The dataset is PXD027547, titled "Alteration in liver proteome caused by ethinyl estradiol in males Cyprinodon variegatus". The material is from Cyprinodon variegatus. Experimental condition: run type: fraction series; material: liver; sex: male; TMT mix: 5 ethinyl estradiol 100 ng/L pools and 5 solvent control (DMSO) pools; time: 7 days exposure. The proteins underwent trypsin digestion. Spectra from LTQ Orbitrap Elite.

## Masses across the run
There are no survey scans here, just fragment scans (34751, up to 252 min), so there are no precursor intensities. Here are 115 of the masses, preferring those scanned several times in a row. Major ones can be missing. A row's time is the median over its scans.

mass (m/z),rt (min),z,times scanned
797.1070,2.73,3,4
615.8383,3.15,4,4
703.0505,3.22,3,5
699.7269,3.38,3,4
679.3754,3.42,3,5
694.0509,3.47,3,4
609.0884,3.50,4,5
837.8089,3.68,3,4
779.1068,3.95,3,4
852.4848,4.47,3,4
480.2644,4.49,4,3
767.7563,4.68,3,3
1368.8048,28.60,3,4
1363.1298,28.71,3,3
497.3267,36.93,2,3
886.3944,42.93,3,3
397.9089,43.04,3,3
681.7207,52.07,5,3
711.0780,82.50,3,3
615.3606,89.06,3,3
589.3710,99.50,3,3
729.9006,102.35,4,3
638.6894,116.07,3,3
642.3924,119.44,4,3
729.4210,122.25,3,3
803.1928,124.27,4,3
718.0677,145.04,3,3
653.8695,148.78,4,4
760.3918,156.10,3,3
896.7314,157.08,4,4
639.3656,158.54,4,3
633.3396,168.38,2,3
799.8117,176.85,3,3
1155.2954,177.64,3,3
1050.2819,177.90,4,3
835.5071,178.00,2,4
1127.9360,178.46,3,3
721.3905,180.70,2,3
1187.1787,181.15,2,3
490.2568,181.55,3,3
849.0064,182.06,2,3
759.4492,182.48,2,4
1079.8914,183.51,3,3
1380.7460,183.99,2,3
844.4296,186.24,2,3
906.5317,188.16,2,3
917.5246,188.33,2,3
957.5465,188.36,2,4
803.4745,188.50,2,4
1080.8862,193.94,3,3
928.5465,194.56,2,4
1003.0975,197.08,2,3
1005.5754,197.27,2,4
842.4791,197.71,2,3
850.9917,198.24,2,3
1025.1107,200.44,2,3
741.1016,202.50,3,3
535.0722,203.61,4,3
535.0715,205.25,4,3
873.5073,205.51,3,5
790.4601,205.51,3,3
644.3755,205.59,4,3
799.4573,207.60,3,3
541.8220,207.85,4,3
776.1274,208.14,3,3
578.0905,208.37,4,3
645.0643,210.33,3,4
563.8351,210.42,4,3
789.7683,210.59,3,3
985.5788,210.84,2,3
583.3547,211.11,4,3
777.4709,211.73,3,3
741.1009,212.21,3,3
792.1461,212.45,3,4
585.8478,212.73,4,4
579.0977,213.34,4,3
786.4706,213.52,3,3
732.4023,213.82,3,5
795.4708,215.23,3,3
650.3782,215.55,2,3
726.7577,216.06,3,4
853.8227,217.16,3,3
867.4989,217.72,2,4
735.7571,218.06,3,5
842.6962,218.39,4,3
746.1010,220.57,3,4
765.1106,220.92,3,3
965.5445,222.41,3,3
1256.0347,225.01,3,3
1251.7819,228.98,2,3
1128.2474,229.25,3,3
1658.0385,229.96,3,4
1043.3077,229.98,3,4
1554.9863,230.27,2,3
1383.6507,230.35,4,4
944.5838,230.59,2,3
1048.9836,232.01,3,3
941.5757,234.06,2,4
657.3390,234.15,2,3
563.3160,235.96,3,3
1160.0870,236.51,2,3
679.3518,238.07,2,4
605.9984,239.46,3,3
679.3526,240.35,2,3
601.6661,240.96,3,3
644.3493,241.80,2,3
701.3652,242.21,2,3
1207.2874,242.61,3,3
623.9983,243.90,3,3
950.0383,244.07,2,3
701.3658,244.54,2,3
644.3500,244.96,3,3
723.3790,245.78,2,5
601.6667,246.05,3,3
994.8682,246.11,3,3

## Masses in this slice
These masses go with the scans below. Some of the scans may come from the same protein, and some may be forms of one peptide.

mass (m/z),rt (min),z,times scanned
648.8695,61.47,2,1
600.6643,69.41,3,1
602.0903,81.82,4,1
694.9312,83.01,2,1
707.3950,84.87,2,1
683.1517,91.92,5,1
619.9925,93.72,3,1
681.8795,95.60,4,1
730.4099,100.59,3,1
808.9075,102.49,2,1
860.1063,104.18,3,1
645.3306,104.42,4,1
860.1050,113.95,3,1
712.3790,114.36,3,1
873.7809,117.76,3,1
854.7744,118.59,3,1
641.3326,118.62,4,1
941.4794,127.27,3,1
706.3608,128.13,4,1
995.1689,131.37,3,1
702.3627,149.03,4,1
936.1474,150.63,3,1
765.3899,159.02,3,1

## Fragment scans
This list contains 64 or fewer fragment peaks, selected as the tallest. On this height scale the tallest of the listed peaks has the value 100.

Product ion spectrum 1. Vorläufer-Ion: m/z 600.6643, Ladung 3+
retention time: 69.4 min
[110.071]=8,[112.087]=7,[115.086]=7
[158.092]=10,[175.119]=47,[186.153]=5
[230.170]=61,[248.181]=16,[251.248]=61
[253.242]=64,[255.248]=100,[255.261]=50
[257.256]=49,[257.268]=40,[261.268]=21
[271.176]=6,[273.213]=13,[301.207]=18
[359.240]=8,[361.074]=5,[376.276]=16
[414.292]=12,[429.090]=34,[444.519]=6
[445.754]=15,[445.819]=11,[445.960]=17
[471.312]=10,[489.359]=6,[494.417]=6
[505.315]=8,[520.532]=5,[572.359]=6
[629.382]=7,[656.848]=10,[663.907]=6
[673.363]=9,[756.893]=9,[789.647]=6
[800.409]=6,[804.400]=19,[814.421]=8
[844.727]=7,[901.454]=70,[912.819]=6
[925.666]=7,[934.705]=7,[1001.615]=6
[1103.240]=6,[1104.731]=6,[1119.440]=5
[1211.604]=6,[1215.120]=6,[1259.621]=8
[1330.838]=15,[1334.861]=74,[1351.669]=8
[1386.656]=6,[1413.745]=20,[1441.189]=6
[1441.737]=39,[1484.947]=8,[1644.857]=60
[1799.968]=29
Proposed sequence: [+229.1629]-AIGTGNRPMGAGEALR, confident, 99%
Labelled peaks: Imm-R-NH3 = 112.087, y1-NH3 = 158.092, y1 = 175.119, intact tag = 230.170, y2-NH3 = 271.176, a1 = 273.213, b1 = 301.207, y3 = 359.240, b2 = 414.292, b3 = 471.312, b4 = 572.359, b5 = 629.382, b12++ = 656.848, y7 = 673.363, b14++ = 756.893, y8 = 804.400, y9 = 901.454, y12-NH3 = 1211.604, a13 = 1413.745, b13 = 1441.737, prec = 1799.968

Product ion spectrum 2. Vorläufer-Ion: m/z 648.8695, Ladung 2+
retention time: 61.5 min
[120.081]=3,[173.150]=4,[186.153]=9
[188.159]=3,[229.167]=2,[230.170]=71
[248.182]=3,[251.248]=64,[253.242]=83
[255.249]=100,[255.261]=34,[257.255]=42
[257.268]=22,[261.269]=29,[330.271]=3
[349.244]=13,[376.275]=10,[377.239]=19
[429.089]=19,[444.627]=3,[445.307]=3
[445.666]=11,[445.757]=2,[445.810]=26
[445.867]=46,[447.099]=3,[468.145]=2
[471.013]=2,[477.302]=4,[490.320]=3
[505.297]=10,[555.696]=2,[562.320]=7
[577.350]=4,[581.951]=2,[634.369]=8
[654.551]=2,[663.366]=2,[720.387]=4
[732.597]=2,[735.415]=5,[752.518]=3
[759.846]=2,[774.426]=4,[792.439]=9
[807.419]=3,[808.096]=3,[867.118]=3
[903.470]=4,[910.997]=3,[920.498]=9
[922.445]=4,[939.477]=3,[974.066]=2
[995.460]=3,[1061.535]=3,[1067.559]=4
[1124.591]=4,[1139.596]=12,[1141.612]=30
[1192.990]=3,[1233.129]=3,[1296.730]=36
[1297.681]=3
Proposed sequence: [+229.1629]-FQGTGSNK[+229.1629], probable, 90%
Labelled peaks: Imm-F = 120.081, intact tag = 230.170, a1 = 349.244, y1 = 376.275, b1 = 377.239, a2 = 477.302, y2 = 490.320, b2 = 505.297, b3 = 562.320, y3 = 577.350, y4 = 634.369, b4 = 663.366, b5 = 720.387, y5 = 735.415, y6-H2O = 774.426, y6 = 792.439, b6 = 807.419, y7 = 920.498, prec = 1296.730

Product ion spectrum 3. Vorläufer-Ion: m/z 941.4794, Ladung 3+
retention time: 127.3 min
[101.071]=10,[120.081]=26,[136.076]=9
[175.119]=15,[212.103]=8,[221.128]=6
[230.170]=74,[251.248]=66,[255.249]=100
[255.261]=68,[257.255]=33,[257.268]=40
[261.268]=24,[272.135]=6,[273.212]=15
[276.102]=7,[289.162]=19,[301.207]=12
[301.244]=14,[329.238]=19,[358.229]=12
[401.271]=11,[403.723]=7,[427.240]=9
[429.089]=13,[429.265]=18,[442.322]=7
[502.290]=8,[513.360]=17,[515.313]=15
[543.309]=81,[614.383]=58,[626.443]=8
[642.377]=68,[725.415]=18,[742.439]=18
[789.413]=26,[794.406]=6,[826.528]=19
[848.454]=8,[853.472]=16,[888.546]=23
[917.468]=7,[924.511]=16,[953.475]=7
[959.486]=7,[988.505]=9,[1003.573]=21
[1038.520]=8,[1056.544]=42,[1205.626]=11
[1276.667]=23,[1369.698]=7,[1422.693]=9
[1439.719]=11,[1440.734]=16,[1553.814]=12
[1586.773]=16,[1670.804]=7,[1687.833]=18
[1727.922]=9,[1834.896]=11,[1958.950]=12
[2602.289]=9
Proposed sequence: [+229.1629]-AGANVM[+15.9949]QAFTFYASDDK[+229.1629]LENR, confident, 99%
Labelled peaks: Imm-Q = 101.071, Imm-F = 120.081, Imm-Y = 136.076, y1 = 175.119, intact tag = 230.170, y2-NH3 = 272.135, a1 = 273.212, y2 = 289.162, b1 = 301.207, b2 = 358.229, a3 = 401.271, b3 = 429.265, y6++ = 502.290, a4 = 515.313, b4 = 543.309, a5 = 614.383, b5 = 642.377, b6-CH4SO = 725.415, b6 = 789.413, b7-CH4SO = 853.472, y5 = 888.546, b7 = 917.468, b8-CH4SO = 924.511, y14++ = 953.475, b8 = 988.505, y6 = 1003.573, y8 = 1205.626, y9 = 1276.667, y10-NH3 = 1422.693, y10 = 1439.719, y10 iso1 = 1440.734, y12-NH3 = 1670.804, y12 = 1687.833, y13 = 1834.896

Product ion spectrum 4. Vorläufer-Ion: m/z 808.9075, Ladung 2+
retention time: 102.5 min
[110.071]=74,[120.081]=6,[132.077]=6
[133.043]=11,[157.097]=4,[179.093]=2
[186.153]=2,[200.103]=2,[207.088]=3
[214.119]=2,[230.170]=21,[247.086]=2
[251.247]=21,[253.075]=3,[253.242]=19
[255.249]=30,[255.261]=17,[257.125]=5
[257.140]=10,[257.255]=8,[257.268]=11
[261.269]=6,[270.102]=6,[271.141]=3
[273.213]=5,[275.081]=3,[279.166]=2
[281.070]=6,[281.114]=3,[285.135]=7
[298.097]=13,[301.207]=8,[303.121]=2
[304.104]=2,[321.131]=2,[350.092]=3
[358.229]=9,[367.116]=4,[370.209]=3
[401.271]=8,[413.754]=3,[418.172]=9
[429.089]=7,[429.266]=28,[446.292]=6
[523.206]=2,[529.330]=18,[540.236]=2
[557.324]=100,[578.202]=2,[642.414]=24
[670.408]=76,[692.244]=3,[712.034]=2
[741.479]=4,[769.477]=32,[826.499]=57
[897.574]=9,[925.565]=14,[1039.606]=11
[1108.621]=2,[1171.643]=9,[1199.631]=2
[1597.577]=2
Proposed sequence: [+229.1629]-AGAQIVGVNC[+57.0215]HFD, confident, 99%
Labelled peaks: Imm-H = 110.071, Imm-F = 120.081, Imm-C(cam) = 133.043, VG internal = 157.097, AQ internal = 200.103, VN internal = 214.119, intact tag = 230.170, NC[+57.0215]-CO internal = 247.086, GAQ internal = 257.125, HF-CO internal = 257.140, C[+57.0215]H-CO internal = 270.102, GVN internal = 271.141, a1 = 273.213, NC[+57.0215] internal = 275.081, y2 = 281.114, HF internal = 285.135, C[+57.0215]H internal = 298.097, b1 = 301.207, b2 = 358.229, GAQI internal = 370.209, a3 = 401.271, y3 = 418.172, b3 = 429.266, a4 = 529.330, b4 = 557.324, y4 = 578.202, a5 = 642.414, b5 = 670.408, y5 = 692.244, a6 = 741.479, b6 = 769.477, b7 = 826.499, a8 = 897.574, b8 = 925.565, b9 = 1039.606, a10 = 1171.643, b10 = 1199.631

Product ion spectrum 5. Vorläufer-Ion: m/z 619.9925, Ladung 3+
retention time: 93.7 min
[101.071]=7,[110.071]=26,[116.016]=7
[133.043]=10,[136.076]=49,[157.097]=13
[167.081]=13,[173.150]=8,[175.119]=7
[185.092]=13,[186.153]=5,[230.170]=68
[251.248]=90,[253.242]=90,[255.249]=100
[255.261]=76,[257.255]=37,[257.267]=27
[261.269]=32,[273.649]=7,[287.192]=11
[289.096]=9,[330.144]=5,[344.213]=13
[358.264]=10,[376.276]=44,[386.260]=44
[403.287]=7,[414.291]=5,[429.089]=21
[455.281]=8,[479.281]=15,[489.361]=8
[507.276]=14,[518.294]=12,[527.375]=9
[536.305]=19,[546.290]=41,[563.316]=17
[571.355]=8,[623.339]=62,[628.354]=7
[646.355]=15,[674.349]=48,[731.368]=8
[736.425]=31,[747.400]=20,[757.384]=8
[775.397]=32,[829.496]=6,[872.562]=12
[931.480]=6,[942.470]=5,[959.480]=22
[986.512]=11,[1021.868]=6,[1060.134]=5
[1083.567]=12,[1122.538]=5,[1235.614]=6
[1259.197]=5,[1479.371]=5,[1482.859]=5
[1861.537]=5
Proposed sequence: [+229.1629]-GVC[+57.0215]QTPSYLSC[+57.0215]K[+229.1629], confident, 99%
Labelled peaks: Imm-Q = 101.071, Imm-C(cam) = 133.043, Imm-Y = 136.076, intact tag = 230.170, b1 = 287.192, a2 = 358.264, y1 = 376.276, b2 = 386.260, a3 = 518.294, y2 = 536.305, b3 = 546.290, y3 = 623.339, a4 = 646.355, b4 = 674.349, y4 = 736.425, a5 = 747.400, b5-H2O = 757.384, b5 = 775.397, b7 = 959.480, y6 = 986.512, y7 = 1083.567, b8 = 1122.538, b9 = 1235.614

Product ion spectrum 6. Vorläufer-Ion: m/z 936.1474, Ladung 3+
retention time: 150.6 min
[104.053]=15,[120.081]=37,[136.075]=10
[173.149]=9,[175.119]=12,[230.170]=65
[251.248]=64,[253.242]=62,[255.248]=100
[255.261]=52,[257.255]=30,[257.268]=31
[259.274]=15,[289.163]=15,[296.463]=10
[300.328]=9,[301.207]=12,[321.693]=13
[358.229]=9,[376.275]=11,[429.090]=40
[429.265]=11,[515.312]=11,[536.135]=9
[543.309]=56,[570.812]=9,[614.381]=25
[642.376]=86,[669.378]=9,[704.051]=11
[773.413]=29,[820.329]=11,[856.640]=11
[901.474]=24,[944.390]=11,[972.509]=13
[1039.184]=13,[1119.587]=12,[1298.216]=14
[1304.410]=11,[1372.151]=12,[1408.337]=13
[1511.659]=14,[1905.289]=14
Against scan 3, the neutral mass is about 16.00 Da lighter. Shared peaks include that scan's b1, b2, b3, b4, b5, y1 and y2. Moved by the same mass: that scan's b6 to 773.413, b7 to 901.474, b8 to 972.509.
Proposed sequence: [+229.1629]-AGANVMQAFTFYASDDK[+229.1629]LENR, confident, 99%
Labelled peaks: Imm-M = 104.053, Imm-F = 120.081, Imm-Y = 136.075, y1 = 175.119, intact tag = 230.170, y2 = 289.163, b1 = 301.207, b2 = 358.229, b3 = 429.265, a4 = 515.312, b4 = 543.309, a5 = 614.381, b5 = 642.376, b6 = 773.413, b7 = 901.474, b8 = 972.509, b9 = 1119.587

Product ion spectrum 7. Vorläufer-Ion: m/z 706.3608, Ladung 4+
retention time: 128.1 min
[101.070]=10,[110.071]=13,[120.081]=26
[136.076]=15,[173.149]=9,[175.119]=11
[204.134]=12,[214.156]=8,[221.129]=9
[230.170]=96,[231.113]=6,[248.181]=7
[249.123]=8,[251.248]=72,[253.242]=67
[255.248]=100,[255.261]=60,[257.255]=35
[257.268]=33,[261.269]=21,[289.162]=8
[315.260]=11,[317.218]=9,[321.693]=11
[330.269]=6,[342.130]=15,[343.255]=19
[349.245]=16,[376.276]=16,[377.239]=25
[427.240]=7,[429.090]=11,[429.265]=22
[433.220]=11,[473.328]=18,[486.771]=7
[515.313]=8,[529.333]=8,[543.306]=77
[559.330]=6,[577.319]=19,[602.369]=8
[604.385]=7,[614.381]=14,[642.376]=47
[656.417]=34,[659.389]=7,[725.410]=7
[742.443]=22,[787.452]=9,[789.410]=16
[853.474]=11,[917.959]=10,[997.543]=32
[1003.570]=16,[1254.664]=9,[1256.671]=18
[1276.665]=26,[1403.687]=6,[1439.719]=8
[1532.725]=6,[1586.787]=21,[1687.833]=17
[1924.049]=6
The same neutral mass as scan 3, in a different charge state. Recurring here: that scan's b5, b6, y1, y2, y6, y9, y10 and y12.
Proposed sequence: [+229.1629]-AGANVM[+15.9949]QAFTFYASDDK[+229.1629]LENR, confident, 99%
Labelled peaks: Imm-Q = 101.070, Imm-F = 120.081, Imm-Y = 136.076, y1 = 175.119, intact tag = 230.170, y2 = 289.162, b3 = 429.265, a4 = 515.313, b4 = 543.306, a5 = 614.381, b5 = 642.376, b6-CH4SO = 725.410, b6 = 789.410, b7-CH4SO = 853.474, y13++ = 917.959, y6 = 1003.570, y9 = 1276.665, y10 = 1439.719, y11 = 1586.787, y12 = 1687.833

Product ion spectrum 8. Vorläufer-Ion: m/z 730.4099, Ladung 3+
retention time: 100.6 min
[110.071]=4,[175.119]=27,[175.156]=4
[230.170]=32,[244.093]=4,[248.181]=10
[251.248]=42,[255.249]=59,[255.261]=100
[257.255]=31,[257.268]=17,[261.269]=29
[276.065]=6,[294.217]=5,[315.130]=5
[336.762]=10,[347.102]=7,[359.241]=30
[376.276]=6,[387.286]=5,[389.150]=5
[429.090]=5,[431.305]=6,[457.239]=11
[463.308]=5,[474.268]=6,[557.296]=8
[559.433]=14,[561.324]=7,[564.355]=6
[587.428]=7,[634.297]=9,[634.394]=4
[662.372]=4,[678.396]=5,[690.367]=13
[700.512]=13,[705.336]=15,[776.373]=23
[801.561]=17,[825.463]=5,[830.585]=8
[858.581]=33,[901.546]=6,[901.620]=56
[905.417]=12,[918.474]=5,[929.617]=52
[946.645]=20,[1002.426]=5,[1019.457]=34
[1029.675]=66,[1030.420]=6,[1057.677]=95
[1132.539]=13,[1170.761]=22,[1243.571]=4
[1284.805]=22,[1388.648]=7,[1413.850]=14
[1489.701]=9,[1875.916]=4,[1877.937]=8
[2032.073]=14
Proposed sequence: [+229.1629]-K[+229.1629]LTGAQINEAAC[+57.0215]DLAR, confident, 99%
Labelled peaks: y1 = 175.119, intact tag = 230.170, NE internal = 244.093, C[+57.0215]D internal = 276.065, b1++ = 294.217, NEA internal = 315.130, AC[+57.0215]D internal = 347.102, y3 = 359.241, C[+57.0215]DL internal = 389.150, y4-NH3 = 457.239, y4 = 474.268, a1 = 559.433, b1 = 587.428, y5 = 634.297, b8-NH3++ = 634.394, b2 = 700.512, y6 = 705.336, y7 = 776.373, b3 = 801.561, a4 = 830.585, b4 = 858.581, a5 = 901.620, y8 = 905.417, b5 = 929.617, y9-NH3 = 1002.426, y9 = 1019.457, a6 = 1029.675, b6 = 1057.677, y10 = 1132.539, b7 = 1170.761, y11-NH3 = 1243.571, b8 = 1284.805, y13 = 1388.648, b9 = 1413.850, y14 = 1489.701

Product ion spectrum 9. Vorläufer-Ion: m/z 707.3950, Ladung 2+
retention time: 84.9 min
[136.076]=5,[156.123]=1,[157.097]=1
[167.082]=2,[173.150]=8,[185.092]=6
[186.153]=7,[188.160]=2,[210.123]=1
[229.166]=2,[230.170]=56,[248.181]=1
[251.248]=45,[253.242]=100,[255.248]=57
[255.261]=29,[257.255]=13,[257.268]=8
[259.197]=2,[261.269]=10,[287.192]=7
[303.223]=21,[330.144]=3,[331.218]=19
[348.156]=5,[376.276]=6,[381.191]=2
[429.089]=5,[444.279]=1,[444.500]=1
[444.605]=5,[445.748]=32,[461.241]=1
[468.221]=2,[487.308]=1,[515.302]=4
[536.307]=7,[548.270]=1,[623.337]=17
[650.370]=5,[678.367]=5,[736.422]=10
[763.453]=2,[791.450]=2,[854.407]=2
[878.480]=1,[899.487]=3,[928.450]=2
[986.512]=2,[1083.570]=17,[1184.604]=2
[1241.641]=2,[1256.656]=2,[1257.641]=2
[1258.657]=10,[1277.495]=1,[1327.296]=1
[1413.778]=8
Against scan 5, the neutral mass is about 444.18 Da lighter. The peaks in common include that scan's y1, y2, y3, y4, y6 and y7. Moved by the same mass: that scan's b5 to 331.218 (b1 here), b7 to 515.302 (b3 here), b8 to 678.367 (b4 here), b9 to 791.450 (b5 here).
Proposed sequence: [+229.1629]-TPSYLSC[+57.0215]K[+229.1629], confident, 99%
Labelled peaks: Imm-Y = 136.076, intact tag = 230.170, a1 = 303.223, PSY-H2O internal = 330.144, b1 = 331.218, PSY internal = 348.156, y1 = 376.276, PSYL internal = 461.241, a3 = 487.308, b3 = 515.302, y2 = 536.307, PSYLS internal = 548.270, y3 = 623.337, a4 = 650.370, b4 = 678.367, y4 = 736.422, a5 = 763.453, b5 = 791.450, b6 = 878.480, y5 = 899.487, y6 = 986.512, y7 = 1083.570, prec = 1413.778

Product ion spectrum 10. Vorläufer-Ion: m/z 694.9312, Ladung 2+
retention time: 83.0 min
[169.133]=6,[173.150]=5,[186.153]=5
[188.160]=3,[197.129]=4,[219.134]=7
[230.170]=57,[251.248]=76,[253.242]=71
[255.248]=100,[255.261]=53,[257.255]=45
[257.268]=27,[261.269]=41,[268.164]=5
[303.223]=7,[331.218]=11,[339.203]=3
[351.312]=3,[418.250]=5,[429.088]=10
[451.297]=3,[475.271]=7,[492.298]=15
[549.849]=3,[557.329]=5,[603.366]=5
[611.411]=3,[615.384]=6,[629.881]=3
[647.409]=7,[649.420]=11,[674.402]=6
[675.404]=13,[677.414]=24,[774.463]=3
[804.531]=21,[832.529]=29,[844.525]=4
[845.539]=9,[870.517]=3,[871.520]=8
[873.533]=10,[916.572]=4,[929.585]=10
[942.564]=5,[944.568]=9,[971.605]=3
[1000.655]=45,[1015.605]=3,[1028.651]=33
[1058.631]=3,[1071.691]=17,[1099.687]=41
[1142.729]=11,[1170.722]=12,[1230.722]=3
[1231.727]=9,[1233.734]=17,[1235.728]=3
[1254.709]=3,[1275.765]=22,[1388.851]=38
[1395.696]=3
Proposed sequence: [+229.1629]-TSGK[+229.1629]PVAASL, confident, 99%
Labelled peaks: y2 = 219.134, intact tag = 230.170, a1 = 303.223, b1 = 331.218, b2 = 418.250, b3 = 475.271, y6 = 557.329, a4 = 804.531, b4 = 832.529, b5 = 929.585, y8 = 971.605, a6 = 1000.655, b6 = 1028.651, y9 = 1058.631, a7 = 1071.691, b7 = 1099.687, a8 = 1142.729, b8 = 1170.722, prec = 1388.851

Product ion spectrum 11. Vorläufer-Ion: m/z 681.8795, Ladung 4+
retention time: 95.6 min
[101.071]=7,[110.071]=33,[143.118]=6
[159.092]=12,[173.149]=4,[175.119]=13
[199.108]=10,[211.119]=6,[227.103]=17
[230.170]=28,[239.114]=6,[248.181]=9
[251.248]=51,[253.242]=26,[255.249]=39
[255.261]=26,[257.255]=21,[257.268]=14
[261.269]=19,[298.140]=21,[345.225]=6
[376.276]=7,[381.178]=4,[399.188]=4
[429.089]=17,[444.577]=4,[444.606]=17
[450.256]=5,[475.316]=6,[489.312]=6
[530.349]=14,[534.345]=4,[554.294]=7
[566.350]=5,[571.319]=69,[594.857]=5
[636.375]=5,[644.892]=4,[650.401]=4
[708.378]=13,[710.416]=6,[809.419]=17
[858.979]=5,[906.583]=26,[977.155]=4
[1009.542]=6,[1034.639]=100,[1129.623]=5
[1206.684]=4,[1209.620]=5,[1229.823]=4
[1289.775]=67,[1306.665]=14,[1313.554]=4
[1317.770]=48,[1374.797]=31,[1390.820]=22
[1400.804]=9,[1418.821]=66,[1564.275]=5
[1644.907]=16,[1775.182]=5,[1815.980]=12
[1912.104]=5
Proposed sequence: [+229.1629]-GYVK[+229.1629]AGPWTPEATVTHPEAVR, confident, 99%
Labelled peaks: Imm-H = 110.071, Imm-W = 159.092, y1 = 175.119, TP internal = 199.108, TH-CO internal = 211.119, PE internal = 227.103, intact tag = 230.170, TH internal = 239.114, PEA internal = 298.140, y3 = 345.225, TPEA internal = 399.188, b2 = 450.256, b5++ = 489.312, y5-NH3 = 554.294, b7++ = 566.350, y5 = 571.319, y6 = 708.378, y7 = 809.419, b4 = 906.583, y9 = 1009.542, b6 = 1034.639, y11 = 1209.620, a8 = 1289.775, y12 = 1306.665, b8 = 1317.770, a9 = 1390.820, b9-H2O = 1400.804, b9 = 1418.821, b11 = 1644.907

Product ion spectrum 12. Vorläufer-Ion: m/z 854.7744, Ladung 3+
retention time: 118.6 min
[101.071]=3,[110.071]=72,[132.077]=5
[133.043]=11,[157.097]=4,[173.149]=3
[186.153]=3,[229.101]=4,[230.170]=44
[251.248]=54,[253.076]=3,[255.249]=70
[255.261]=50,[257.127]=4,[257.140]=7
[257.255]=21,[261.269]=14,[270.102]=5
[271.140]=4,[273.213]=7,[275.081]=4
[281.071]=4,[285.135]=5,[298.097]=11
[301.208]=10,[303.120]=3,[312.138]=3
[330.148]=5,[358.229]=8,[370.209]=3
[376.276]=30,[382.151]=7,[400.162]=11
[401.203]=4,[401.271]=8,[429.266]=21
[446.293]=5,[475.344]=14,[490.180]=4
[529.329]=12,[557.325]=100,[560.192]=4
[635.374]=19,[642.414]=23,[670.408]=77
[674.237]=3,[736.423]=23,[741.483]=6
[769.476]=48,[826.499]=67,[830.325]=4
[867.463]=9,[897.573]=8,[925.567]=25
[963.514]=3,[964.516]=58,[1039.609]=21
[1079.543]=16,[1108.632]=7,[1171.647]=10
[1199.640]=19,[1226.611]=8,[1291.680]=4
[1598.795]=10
Relative to scan 4, this peptide measures about 945.50 Da heavier. Shared peaks include scan 4's b3, b4, b5, b6, b7, b8, b9 and b10. Shifted by that mass: that scan's y2 to 1226.611 (y8 here).
Proposed sequence: [+229.1629]-AGAQIVGVNC[+57.0215]HFDPMTC[+57.0215]VK[+229.1629], confident, 99%
Labelled peaks: Imm-Q = 101.071, Imm-H = 110.071, Imm-C(cam) = 133.043, VG internal = 157.097, PM internal = 229.101, intact tag = 230.170, GAQ internal = 257.127, HF-CO internal = 257.140, C[+57.0215]H-CO internal = 270.102, GVN internal = 271.140, a1 = 273.213, NC[+57.0215] internal = 275.081, HF internal = 285.135, C[+57.0215]H internal = 298.097, b1 = 301.208, PMT-H2O internal = 312.138, PMT internal = 330.148, b2 = 358.229, GAQI internal = 370.209, y1 = 376.276, HFD internal = 400.162, a3 = 401.271, b3 = 429.266, y2 = 475.344, PMTC[+57.0215] internal = 490.180, a4 = 529.329, b4 = 557.325, C[+57.0215]HFD internal = 560.192, y3 = 635.374, a5 = 642.414, b5 = 670.408, y4 = 736.423, a6 = 741.483, b6 = 769.476, b7 = 826.499, y5 = 867.463, a8 = 897.573, b8 = 925.567, y6 = 964.516, b9 = 1039.609, y7 = 1079.543, a10 = 1171.647, b10 = 1199.640, y8 = 1226.611, b13 = 1598.795

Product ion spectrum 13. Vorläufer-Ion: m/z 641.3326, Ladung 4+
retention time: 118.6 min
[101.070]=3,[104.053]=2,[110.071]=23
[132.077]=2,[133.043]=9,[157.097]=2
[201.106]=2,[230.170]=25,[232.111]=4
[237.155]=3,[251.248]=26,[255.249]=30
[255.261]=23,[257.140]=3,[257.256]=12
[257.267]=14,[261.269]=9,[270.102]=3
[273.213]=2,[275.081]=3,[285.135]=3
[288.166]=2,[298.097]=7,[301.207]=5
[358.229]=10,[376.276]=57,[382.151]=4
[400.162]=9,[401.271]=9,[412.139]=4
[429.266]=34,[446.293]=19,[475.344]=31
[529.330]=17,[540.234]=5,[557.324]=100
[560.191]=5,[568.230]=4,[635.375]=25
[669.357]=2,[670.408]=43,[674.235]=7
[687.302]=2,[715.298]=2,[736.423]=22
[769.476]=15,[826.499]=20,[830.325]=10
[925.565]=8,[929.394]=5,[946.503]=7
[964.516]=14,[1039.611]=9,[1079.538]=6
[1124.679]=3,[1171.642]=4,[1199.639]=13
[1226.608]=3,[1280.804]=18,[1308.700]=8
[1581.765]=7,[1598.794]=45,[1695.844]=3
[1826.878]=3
The same neutral mass as scan 12, at another charge and at about the same time. Shared peaks include scan 12's b13, y1, y2, y3, y4, y6, y7 and y8.
Proposed sequence: [+229.1629]-AGAQIVGVNC[+57.0215]HFDPMTC[+57.0215]VK[+229.1629], confident, 99%
Labelled peaks: Imm-Q = 101.070, Imm-M = 104.053, Imm-H = 110.071, Imm-C(cam) = 133.043, VG internal = 157.097, intact tag = 230.170, HF-CO internal = 257.140, C[+57.0215]H-CO internal = 270.102, a1 = 273.213, NC[+57.0215] internal = 275.081, HF internal = 285.135, C[+57.0215]H internal = 298.097, b1 = 301.207, b2 = 358.229, y1 = 376.276, HFD internal = 400.162, a3 = 401.271, NC[+57.0215]H internal = 412.139, b3 = 429.266, y2 = 475.344, a4 = 529.330, b4 = 557.324, C[+57.0215]HFD internal = 560.191, y3 = 635.375, b5 = 670.408, y4 = 736.423, b6 = 769.476, b7 = 826.499, b8 = 925.565, y6-H2O = 946.503, y6 = 964.516, b9 = 1039.611, y7 = 1079.538, a10 = 1171.642, b10 = 1199.639, y8 = 1226.608, b13-NH3 = 1581.765, b13 = 1598.794, b14 = 1695.844, b15 = 1826.878

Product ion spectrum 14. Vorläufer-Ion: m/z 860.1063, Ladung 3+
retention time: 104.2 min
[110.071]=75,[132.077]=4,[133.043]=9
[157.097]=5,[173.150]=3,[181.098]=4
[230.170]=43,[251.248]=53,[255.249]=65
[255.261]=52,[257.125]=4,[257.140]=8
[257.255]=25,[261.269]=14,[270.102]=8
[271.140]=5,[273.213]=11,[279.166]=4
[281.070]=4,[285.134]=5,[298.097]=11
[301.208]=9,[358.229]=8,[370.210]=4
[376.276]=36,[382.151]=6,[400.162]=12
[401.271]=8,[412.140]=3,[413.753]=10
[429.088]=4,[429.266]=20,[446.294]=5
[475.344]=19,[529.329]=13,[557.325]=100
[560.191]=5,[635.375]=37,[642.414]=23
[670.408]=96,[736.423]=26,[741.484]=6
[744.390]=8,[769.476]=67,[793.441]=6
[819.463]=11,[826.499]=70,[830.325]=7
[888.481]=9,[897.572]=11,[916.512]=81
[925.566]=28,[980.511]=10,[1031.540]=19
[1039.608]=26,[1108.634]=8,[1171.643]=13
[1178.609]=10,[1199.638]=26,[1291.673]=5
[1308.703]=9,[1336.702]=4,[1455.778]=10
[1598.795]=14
Against scan 12, the neutral mass is about 16.00 Da heavier. Shared peaks include scan 12's b8, b9, b10, b13, y1, y2, y3 and y4. Moved by the same mass: that scan's y6 to 980.511.
Proposed sequence: [+229.1629]-AGAQIVGVNC[+57.0215]HFDPM[+15.9949]TC[+57.0215]VK[+229.1629], confident, 99%
Labelled peaks: Imm-H = 110.071, Imm-C(cam) = 133.043, VG internal = 157.097, intact tag = 230.170, GAQ internal = 257.125, HF-CO internal = 257.140, C[+57.0215]H-CO internal = 270.102, GVN internal = 271.140, a1 = 273.213, HF internal = 285.134, C[+57.0215]H internal = 298.097, b1 = 301.208, b2 = 358.229, GAQI internal = 370.210, y1 = 376.276, HFD internal = 400.162, a3 = 401.271, NC[+57.0215]H internal = 412.140, b3 = 429.266, y2 = 475.344, a4 = 529.329, b4 = 557.325, C[+57.0215]HFD internal = 560.191, y3 = 635.375, a5 = 642.414, b5 = 670.408, y4 = 736.423, a6 = 741.484, b6 = 769.476, y5-CH4SO = 819.463, b7 = 826.499, a8 = 897.572, y6-CH4SO = 916.512, b8 = 925.566, y6 = 980.511, y7-CH4SO = 1031.540, b9 = 1039.608, a10 = 1171.643, y8-CH4SO = 1178.609, b10 = 1199.638, a11 = 1308.703, b11 = 1336.702, b13 = 1598.795

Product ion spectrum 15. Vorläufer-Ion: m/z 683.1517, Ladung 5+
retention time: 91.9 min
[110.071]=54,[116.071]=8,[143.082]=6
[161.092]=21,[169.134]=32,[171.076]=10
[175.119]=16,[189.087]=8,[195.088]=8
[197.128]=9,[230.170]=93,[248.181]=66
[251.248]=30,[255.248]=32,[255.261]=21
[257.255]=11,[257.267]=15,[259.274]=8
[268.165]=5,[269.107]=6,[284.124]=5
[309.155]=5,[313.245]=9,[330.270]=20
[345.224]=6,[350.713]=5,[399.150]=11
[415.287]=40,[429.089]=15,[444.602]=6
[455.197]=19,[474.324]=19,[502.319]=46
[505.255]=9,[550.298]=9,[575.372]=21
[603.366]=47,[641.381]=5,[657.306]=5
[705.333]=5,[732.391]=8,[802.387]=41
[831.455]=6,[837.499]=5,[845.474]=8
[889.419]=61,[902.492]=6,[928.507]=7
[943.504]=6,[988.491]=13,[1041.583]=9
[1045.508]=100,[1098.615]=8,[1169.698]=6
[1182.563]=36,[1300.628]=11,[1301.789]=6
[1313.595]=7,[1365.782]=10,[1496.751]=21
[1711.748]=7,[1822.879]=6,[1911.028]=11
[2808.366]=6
Proposed sequence: [+229.1629]-TSGK[+229.1629]PVAASLC[+57.0215]IGPEGDMHGVSPAEC[+57.0215]AVR, probable, 90%
Labelled peaks: Imm-H = 110.071, y1 = 175.119, intact tag = 230.170, PVA internal = 268.165, GPE internal = 284.124, y3 = 345.224, PEGD internal = 399.150, SGK[+229.1629] internal = 502.319, y4 = 505.255, y12++ = 657.306, y6 = 705.333, y7 = 802.387, y8 = 889.419, y9 = 988.491, y10 = 1045.508, y11 = 1182.563, y12 = 1313.595, y16 = 1711.748

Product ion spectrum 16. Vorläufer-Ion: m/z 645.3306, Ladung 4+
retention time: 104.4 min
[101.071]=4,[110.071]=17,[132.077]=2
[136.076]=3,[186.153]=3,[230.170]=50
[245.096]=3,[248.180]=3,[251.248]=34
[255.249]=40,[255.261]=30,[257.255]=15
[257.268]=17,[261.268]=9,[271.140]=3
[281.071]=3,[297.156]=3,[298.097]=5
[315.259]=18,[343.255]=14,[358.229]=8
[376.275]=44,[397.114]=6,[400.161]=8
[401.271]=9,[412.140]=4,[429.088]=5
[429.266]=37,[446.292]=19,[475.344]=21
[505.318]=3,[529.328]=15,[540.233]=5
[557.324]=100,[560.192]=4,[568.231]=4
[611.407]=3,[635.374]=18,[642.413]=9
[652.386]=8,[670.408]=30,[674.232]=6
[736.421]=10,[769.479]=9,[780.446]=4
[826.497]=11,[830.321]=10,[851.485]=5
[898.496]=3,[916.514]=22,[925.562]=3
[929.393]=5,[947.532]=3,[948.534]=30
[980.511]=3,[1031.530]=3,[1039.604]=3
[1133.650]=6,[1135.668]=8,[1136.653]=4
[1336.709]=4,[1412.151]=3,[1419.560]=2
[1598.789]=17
Same neutral mass as scan 14, in a different charge state and at about the same time. Shared peaks include scan 14's b9, b11, b13, y1, y2, y3, y4 and y6.
Proposed sequence: [+229.1629]-AGAQIVGVNC[+57.0215]HFDPM[+15.9949]TC[+57.0215]VK[+229.1629], confident, 99%
Labelled peaks: Imm-Q = 101.071, Imm-H = 110.071, intact tag = 230.170, PM[+15.9949] internal = 245.096, GVN internal = 271.140, C[+57.0215]H internal = 298.097, b2 = 358.229, y1 = 376.275, HFD internal = 400.161, a3 = 401.271, NC[+57.0215]H internal = 412.140, b3 = 429.266, y2 = 475.344, a4 = 529.328, b4 = 557.324, C[+57.0215]HFD internal = 560.192, y3 = 635.374, a5 = 642.413, b5 = 670.408, y4 = 736.421, b6 = 769.479, b7 = 826.497, y6-CH4SO = 916.514, b8 = 925.562, y6 = 980.511, b9 = 1039.604, b11 = 1336.709, b13 = 1598.789

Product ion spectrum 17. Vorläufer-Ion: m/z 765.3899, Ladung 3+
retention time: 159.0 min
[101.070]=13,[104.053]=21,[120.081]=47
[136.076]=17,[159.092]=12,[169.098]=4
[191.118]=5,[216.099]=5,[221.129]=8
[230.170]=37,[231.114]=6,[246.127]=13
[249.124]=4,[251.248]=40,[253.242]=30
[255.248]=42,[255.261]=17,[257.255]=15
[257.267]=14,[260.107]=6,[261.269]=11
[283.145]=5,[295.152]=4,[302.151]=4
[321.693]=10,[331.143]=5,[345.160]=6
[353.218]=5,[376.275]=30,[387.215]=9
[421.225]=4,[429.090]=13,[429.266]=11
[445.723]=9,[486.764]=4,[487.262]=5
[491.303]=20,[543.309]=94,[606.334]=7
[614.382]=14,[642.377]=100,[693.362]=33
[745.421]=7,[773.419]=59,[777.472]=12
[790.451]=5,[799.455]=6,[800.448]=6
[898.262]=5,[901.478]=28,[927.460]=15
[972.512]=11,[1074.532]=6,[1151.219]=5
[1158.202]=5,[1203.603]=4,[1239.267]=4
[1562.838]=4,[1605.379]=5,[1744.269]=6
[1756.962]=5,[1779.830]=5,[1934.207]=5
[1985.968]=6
Compared with scan 6, this peptide measures about 512.27 Da lighter. The peaks in common include that scan's b3, b4, b5, b6, b7 and b8.
Proposed sequence: [+229.1629]-AGANVMQAFTFYASDDK[+229.1629], confident, 99%
Labelled peaks: Imm-Q = 101.070, Imm-M = 104.053, Imm-F = 120.081, Imm-Y = 136.076, FT-CO internal = 221.129, intact tag = 230.170, FT-H2O internal = 231.114, FT internal = 249.124, MQ internal = 260.107, y3-NH3++ = 295.152, MQA internal = 331.143, NVM internal = 345.160, y1 = 376.275, b3 = 429.266, y2 = 491.303, b4 = 543.309, y3 = 606.334, a5 = 614.382, b5 = 642.377, y4 = 693.362, a6 = 745.421, b6 = 773.419, b7 = 901.478, y6 = 927.460, b8 = 972.512, y7 = 1074.532, b10-NH3 = 1203.603

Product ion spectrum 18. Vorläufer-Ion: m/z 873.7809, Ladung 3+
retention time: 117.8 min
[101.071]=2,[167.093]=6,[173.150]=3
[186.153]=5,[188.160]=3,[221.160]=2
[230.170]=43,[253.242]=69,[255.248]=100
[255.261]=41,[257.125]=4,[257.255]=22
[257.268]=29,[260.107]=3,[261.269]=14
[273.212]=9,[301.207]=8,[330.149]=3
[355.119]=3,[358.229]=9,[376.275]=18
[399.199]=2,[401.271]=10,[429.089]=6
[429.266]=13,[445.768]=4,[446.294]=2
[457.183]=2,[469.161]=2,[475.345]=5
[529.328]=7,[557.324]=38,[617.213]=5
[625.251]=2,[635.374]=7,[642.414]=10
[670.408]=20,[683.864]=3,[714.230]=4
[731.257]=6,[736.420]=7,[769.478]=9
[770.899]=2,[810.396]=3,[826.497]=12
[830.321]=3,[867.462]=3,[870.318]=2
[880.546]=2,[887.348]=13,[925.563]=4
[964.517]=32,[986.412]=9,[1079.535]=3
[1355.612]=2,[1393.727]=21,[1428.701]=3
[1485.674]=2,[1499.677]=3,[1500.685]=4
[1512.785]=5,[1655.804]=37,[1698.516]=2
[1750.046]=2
Relative to scan 12, the neutral mass is about 57.02 Da heavier. Shared peaks include that scan's b8, y1, y2, y3, y4, y5, y6 and y7. Shifted by that mass: scan 12's b13 to 1655.804.
Proposed sequence: [+229.1629]-AGAQIVGVNC[+57.0215]H[+57.0215]FDPMTC[+57.0215]VK[+229.1629], likely, 70%
Labelled peaks: Imm-Q = 101.071, intact tag = 230.170, GAQ internal = 257.125, a1 = 273.212, b1 = 301.207, PMT internal = 330.149, b2 = 358.229, y1 = 376.275, a3 = 401.271, b3 = 429.266, H[+57.0215]FD internal = 457.183, NC[+57.0215]H[+57.0215] internal = 469.161, y2 = 475.345, a4 = 529.328, b4 = 557.324, C[+57.0215]H[+57.0215]FD internal = 617.213, y3 = 635.374, a5 = 642.414, b5 = 670.408, y4 = 736.420, b6 = 769.478, b12++ = 770.899, b7 = 826.497, y5 = 867.462, b8 = 925.563, y6 = 964.517, y7 = 1079.535, b11 = 1393.727, b13 = 1655.804

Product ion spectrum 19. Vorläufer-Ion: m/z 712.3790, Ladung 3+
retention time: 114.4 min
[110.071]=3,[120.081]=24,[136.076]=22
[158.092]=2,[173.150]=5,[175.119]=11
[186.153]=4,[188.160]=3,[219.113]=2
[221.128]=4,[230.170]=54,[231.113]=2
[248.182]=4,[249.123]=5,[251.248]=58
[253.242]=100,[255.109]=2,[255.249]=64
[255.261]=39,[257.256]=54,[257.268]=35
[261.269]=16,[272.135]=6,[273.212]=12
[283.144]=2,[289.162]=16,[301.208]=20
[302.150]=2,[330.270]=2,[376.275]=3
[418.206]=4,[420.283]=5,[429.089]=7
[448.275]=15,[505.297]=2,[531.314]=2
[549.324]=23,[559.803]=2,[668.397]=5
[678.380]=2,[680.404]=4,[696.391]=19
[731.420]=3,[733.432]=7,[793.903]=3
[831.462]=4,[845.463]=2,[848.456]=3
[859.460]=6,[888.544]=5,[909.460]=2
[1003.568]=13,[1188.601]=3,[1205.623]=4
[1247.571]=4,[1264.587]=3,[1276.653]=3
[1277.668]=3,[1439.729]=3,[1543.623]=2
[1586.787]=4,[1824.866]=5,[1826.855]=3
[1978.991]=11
Relative to scan 6, the neutral mass is about 671.31 Da lighter. Shared peaks include scan 6's b1, y1 and y2. Shifted by that mass: scan 6's b9 to 448.275 (b2 here).
Proposed sequence: [+229.1629]-AFTFYASDDK[+229.1629]LENR, confident, 99%
Labelled peaks: Imm-F = 120.081, Imm-Y = 136.076, y1-NH3 = 158.092, y1 = 175.119, intact tag = 230.170, y2-NH3 = 272.135, a1 = 273.212, y2 = 289.162, b1 = 301.208, y3 = 418.206, a2 = 420.283, b2 = 448.275, b3-H2O = 531.314, b3 = 549.324, y7++ = 559.803, a4 = 668.397, b4-H2O = 678.380, b4 = 696.391, y11++ = 793.903, a5 = 831.462, b5 = 859.460, y5 = 888.544, y13-NH3++ = 909.460, y6 = 1003.568, y8-NH3 = 1188.601, y8 = 1205.623, b9 = 1247.571, y9 = 1276.653, y10 = 1439.729, y11 = 1586.787

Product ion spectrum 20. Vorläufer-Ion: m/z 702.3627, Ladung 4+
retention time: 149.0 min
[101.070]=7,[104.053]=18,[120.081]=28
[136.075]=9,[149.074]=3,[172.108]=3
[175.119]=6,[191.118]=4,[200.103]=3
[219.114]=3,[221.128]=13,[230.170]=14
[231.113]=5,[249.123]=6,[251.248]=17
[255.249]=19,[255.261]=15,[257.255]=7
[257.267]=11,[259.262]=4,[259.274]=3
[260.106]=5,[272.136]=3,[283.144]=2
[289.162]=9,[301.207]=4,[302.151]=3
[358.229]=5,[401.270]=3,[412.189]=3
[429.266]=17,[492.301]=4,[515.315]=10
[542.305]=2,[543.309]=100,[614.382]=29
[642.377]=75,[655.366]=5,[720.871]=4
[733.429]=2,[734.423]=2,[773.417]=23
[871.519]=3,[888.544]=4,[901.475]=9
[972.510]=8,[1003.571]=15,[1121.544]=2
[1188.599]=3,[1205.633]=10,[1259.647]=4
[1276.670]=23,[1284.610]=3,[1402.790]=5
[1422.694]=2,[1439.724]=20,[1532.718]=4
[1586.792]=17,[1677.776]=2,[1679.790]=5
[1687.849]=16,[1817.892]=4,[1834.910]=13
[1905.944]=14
Same neutral mass as scan 6, in a different charge state, but 2 min earlier. Recurring here: that scan's b3, b4, b5, b6, b7, b8, y1 and y2.
Proposed sequence: [+229.1629]-AGANVMQAFTFYASDDK[+229.1629]LENR, confident, 99%
Labelled peaks: Imm-Q = 101.070, Imm-M = 104.053, Imm-F = 120.081, Imm-Y = 136.075, QA-CO internal = 172.108, y1 = 175.119, AF-CO internal = 191.118, QA internal = 200.103, AF internal = 219.114, FT-CO internal = 221.128, intact tag = 230.170, FT-H2O internal = 231.113, FT internal = 249.123, MQ internal = 260.106, y2-NH3 = 272.136, y2 = 289.162, b1 = 301.207, b2 = 358.229, a3 = 401.270, TFY internal = 412.189, b3 = 429.266, a4 = 515.315, b4 = 543.309, a5 = 614.382, b5 = 642.377, b6 = 773.417, y5-NH3 = 871.519, y5 = 888.544, b7 = 901.475, b8 = 972.510, y6 = 1003.571, y8-NH3 = 1188.599, y8 = 1205.633, b19++ = 1259.647, y9 = 1276.670, y10-NH3 = 1422.694, y10 = 1439.724, y11 = 1586.792, y12 = 1687.849, y13-NH3 = 1817.892, y13 = 1834.910, y14 = 1905.944

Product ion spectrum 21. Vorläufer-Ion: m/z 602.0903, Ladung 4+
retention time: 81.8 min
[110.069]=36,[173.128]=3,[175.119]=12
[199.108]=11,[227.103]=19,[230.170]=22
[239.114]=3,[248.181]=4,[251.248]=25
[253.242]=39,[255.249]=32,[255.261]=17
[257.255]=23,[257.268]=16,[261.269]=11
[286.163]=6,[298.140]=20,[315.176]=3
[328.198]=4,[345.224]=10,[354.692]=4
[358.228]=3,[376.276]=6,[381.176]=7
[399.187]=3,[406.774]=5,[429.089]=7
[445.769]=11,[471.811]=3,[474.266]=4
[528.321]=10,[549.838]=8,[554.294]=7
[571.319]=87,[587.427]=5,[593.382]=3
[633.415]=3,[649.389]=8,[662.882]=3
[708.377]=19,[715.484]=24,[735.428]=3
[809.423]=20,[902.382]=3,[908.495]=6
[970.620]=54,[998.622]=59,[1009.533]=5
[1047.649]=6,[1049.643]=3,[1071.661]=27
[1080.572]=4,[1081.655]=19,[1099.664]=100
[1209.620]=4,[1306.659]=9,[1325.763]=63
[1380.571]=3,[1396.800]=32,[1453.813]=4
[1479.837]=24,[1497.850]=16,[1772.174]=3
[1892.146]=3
Against scan 11, this peptide measures about 319.16 Da lighter. Shared peaks include that scan's y1, y3, y5, y6, y7, y9, y11 and y12. Shifted by that mass, divided by the ion's charge: scan 11's b4 to 587.427 (b1 here), b6 to 715.484 (b3 here), b7++ to 406.774 (b4++ here), b8 to 998.622 (b5 here), b9 to 1099.664 (b6 here).
Proposed sequence: [+229.1629]-K[+229.1629]AGPWTPEATVTHPEAVR, confident, 99%
Labelled peaks: Imm-H = 110.069, y1 = 175.119, TP internal = 199.108, PE internal = 227.103, intact tag = 230.170, TH internal = 239.114, y5++ = 286.163, PEA internal = 298.140, y3-NH3 = 328.198, y3 = 345.224, y6++ = 354.692, TPEA internal = 399.187, b4++ = 406.774, y4 = 474.266, y5-NH3 = 554.294, y5 = 571.319, b1 = 587.427, y6 = 708.377, b3 = 715.484, y7 = 809.423, y8 = 908.495, a5 = 970.620, b5 = 998.622, y9 = 1009.533, y10 = 1080.572, b6-H2O = 1081.655, b6 = 1099.664, y11 = 1209.620, y12 = 1306.659, b8 = 1325.763, b9 = 1396.800, b10-H2O = 1479.837, b10 = 1497.850

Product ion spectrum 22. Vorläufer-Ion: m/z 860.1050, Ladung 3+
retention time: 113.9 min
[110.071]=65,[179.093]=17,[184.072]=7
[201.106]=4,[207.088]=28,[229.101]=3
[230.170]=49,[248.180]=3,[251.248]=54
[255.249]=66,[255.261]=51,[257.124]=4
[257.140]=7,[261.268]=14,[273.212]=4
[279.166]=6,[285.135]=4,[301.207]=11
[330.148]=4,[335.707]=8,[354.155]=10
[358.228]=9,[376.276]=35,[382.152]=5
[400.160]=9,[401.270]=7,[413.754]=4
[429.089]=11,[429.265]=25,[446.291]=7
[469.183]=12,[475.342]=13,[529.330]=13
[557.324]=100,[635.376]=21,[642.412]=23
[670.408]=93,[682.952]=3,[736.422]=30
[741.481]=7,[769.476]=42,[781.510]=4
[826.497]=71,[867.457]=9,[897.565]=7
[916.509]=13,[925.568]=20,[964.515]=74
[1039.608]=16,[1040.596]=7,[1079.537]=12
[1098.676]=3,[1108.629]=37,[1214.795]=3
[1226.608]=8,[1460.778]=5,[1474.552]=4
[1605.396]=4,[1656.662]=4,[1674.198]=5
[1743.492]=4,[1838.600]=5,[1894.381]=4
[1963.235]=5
The same neutral mass as scan 16, at another charge, but 10 min later. A modification may sit on another residue here, which would move the fragments between the two sites. Recurring here: that scan's b6, b7, b8, b9, y1, y2, y3 and y4.
Proposed sequence: [+229.1629]-AGAQIVGVNC[+57.0215]H[+15.9949]FDPMTC[+57.0215]VK[+229.1629], confident, 99%
Labelled peaks: Imm-H = 110.071, PM-CO internal = 201.106, PM internal = 229.101, intact tag = 230.170, GAQ internal = 257.124, a1 = 273.212, b1 = 301.207, PMT internal = 330.148, b2 = 358.228, y1 = 376.276, a3 = 401.270, b3 = 429.265, y2 = 475.342, a4 = 529.330, b4 = 557.324, y3 = 635.376, a5 = 642.412, b5 = 670.408, y4 = 736.422, a6 = 741.481, b6 = 769.476, b7 = 826.497, y5 = 867.457, a8 = 897.565, b8 = 925.568, y6 = 964.515, b9 = 1039.608, y7 = 1079.537, y8 = 1226.608

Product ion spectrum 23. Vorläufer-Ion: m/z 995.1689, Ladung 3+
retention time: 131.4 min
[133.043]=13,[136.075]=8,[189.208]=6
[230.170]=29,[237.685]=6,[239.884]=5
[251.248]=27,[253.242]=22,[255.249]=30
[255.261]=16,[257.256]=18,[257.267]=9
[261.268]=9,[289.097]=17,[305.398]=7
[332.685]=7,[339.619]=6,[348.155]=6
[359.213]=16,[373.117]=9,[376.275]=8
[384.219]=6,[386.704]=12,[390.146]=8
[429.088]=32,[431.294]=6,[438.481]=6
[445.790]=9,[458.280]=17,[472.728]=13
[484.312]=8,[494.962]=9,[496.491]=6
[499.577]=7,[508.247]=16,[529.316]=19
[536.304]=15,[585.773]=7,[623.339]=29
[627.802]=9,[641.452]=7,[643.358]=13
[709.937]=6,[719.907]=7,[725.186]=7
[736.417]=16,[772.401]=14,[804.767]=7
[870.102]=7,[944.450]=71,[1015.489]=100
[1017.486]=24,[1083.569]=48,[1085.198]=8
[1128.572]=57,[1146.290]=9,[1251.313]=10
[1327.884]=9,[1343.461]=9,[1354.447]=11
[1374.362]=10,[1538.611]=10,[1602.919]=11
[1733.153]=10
Compared with scan 5, the neutral mass is about 1125.53 Da heavier. Shared peaks include scan 5's y1, y2, y3, y4 and y7.
Proposed sequence: [+229.1629]-EVANEGDALVAGGVC[+57.0215]QTPSYLSC[+57.0215]K[+229.1629], confident, 99%
Labelled peaks: Imm-C(cam) = 133.043, Imm-Y = 136.075, intact tag = 230.170, C[+57.0215]Q internal = 289.097, PSY internal = 348.155, b1 = 359.213, y1 = 376.275, C[+57.0215]QT internal = 390.146, b2 = 458.280, b3 = 529.316, y2 = 536.304, y3 = 623.339, b4 = 643.358, y4 = 736.417, b5 = 772.401, b7 = 944.450, b8 = 1015.489, y7 = 1083.569, b9 = 1128.572

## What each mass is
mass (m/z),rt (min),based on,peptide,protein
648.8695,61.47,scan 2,[+229.1629]-FQGTGSNK[+229.1629],Interleukin enhancer binding factor 3b (A0A3Q2FMH3)
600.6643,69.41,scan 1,[+229.1629]-AIGTGNRPMGAGEALR,Interleukin enhancer binding factor 3b (A0A3Q2FMH3)
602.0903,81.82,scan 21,[+229.1629]-K[+229.1629]AGPWTPEATVTHPEAVR,Betaine--homocysteine S-methyltransferase 1-like (A0A3Q2CU16)
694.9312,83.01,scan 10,[+229.1629]-TSGK[+229.1629]PVAASL,Betaine--homocysteine S-methyltransferase 1-like (A0A3Q2CU16)
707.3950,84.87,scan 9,[+229.1629]-TPSYLSC[+57.0215]K[+229.1629],Betaine--homocysteine S-methyltransferase 1-like (A0A3Q2CU16)
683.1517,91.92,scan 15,[+229.1629]-TSGK[+229.1629]PVAASLC[+57.0215]IGPEGDMHGVSPAEC[+57.0215]AVR,Betaine--homocysteine S-methyltransferase 1-like (A0A3Q2CU16)
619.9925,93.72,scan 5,[+229.1629]-GVC[+57.0215]QTPSYLSC[+57.0215]K[+229.1629],Betaine--homocysteine S-methyltransferase 1-like (A0A3Q2CU16)
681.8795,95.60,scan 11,[+229.1629]-GYVK[+229.1629]AGPWTPEATVTHPEAVR,Betaine--homocysteine S-methyltransferase 1-like (A0A3Q2CU16)
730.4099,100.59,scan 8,[+229.1629]-K[+229.1629]LTGAQINEAAC[+57.0215]DLAR,Betaine--homocysteine S-methyltransferase 1-like (A0A3Q2CU16)
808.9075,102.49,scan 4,[+229.1629]-AGAQIVGVNC[+57.0215]HFD,Betaine--homocysteine S-methyltransferase 1-like (A0A3Q2CU16)
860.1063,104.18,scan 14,[+229.1629]-AGAQIVGVNC[+57.0215]HFDPM[+15.9949]TC[+57.0215]VK[+229.1629],Betaine--homocysteine S-methyltransferase 1-like (A0A3Q2CU16)
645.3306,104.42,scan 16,[+229.1629]-AGAQIVGVNC[+57.0215]HFDPM[+15.9949]TC[+57.0215]VK[+229.1629],Betaine--homocysteine S-methyltransferase 1-like (A0A3Q2CU16)
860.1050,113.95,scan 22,[+229.1629]-AGAQIVGVNC[+57.0215]H[+15.9949]FDPMTC[+57.0215]VK[+229.1629],Betaine--homocysteine S-methyltransferase 1-like (A0A3Q2CU16)
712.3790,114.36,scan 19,[+229.1629]-AFTFYASDDK[+229.1629]LENR,Betaine--homocysteine S-methyltransferase 1-like (A0A3Q2CU16)
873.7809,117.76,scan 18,[+229.1629]-AGAQIVGVNC[+57.0215]H[+57.0215]FDPMTC[+57.0215]VK[+229.1629] (uncertain),"Betaine--homocysteine S-methyltransferase 1-like (A0A3Q2CU16), if the peptide is right"
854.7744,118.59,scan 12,[+229.1629]-AGAQIVGVNC[+57.0215]HFDPMTC[+57.0215]VK[+229.1629],Betaine--homocysteine S-methyltransferase 1-like (A0A3Q2CU16)
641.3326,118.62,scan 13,[+229.1629]-AGAQIVGVNC[+57.0215]HFDPMTC[+57.0215]VK[+229.1629],Betaine--homocysteine S-methyltransferase 1-like (A0A3Q2CU16)
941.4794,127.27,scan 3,[+229.1629]-AGANVM[+15.9949]QAFTFYASDDK[+229.1629]LENR,Betaine--homocysteine S-methyltransferase 1-like (A0A3Q2CU16)
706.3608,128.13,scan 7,[+229.1629]-AGANVM[+15.9949]QAFTFYASDDK[+229.1629]LENR,Betaine--homocysteine S-methyltransferase 1-like (A0A3Q2CU16)
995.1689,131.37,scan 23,[+229.1629]-EVANEGDALVAGGVC[+57.0215]QTPSYLSC[+57.0215]K[+229.1629],Betaine--homocysteine S-methyltransferase 1-like (A0A3Q2CU16)
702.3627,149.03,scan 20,[+229.1629]-AGANVMQAFTFYASDDK[+229.1629]LENR,Betaine--homocysteine S-methyltransferase 1-like (A0A3Q2CU16)
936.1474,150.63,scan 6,[+229.1629]-AGANVMQAFTFYASDDK[+229.1629]LENR,Betaine--homocysteine S-methyltransferase 1-like (A0A3Q2CU16)
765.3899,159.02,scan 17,[+229.1629]-AGANVMQAFTFYASDDK[+229.1629],Betaine--homocysteine S-methyltransferase 1-like (A0A3Q2CU16)

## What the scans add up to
- Scans 1 and 2: 2 peptides of Interleukin enhancer binding factor 3b (A0A3Q2FMH3). These scans cover residues 257-272 and 583-590 of its 694 residues.
- Scans 3, 4, 5, 6, 7, 8, 9, 10, 11, 12, 13, 14, 15, 16, 17, 19, 20, 21, 22 and 23: 13 peptides of Betaine--homocysteine S-methyltransferase 1-like (A0A3Q2CU16). These scans cover residues 32-52, 61-81, 86-125, 166-194 and 198-216 of its 398 residues. Scan 18 may belong here too.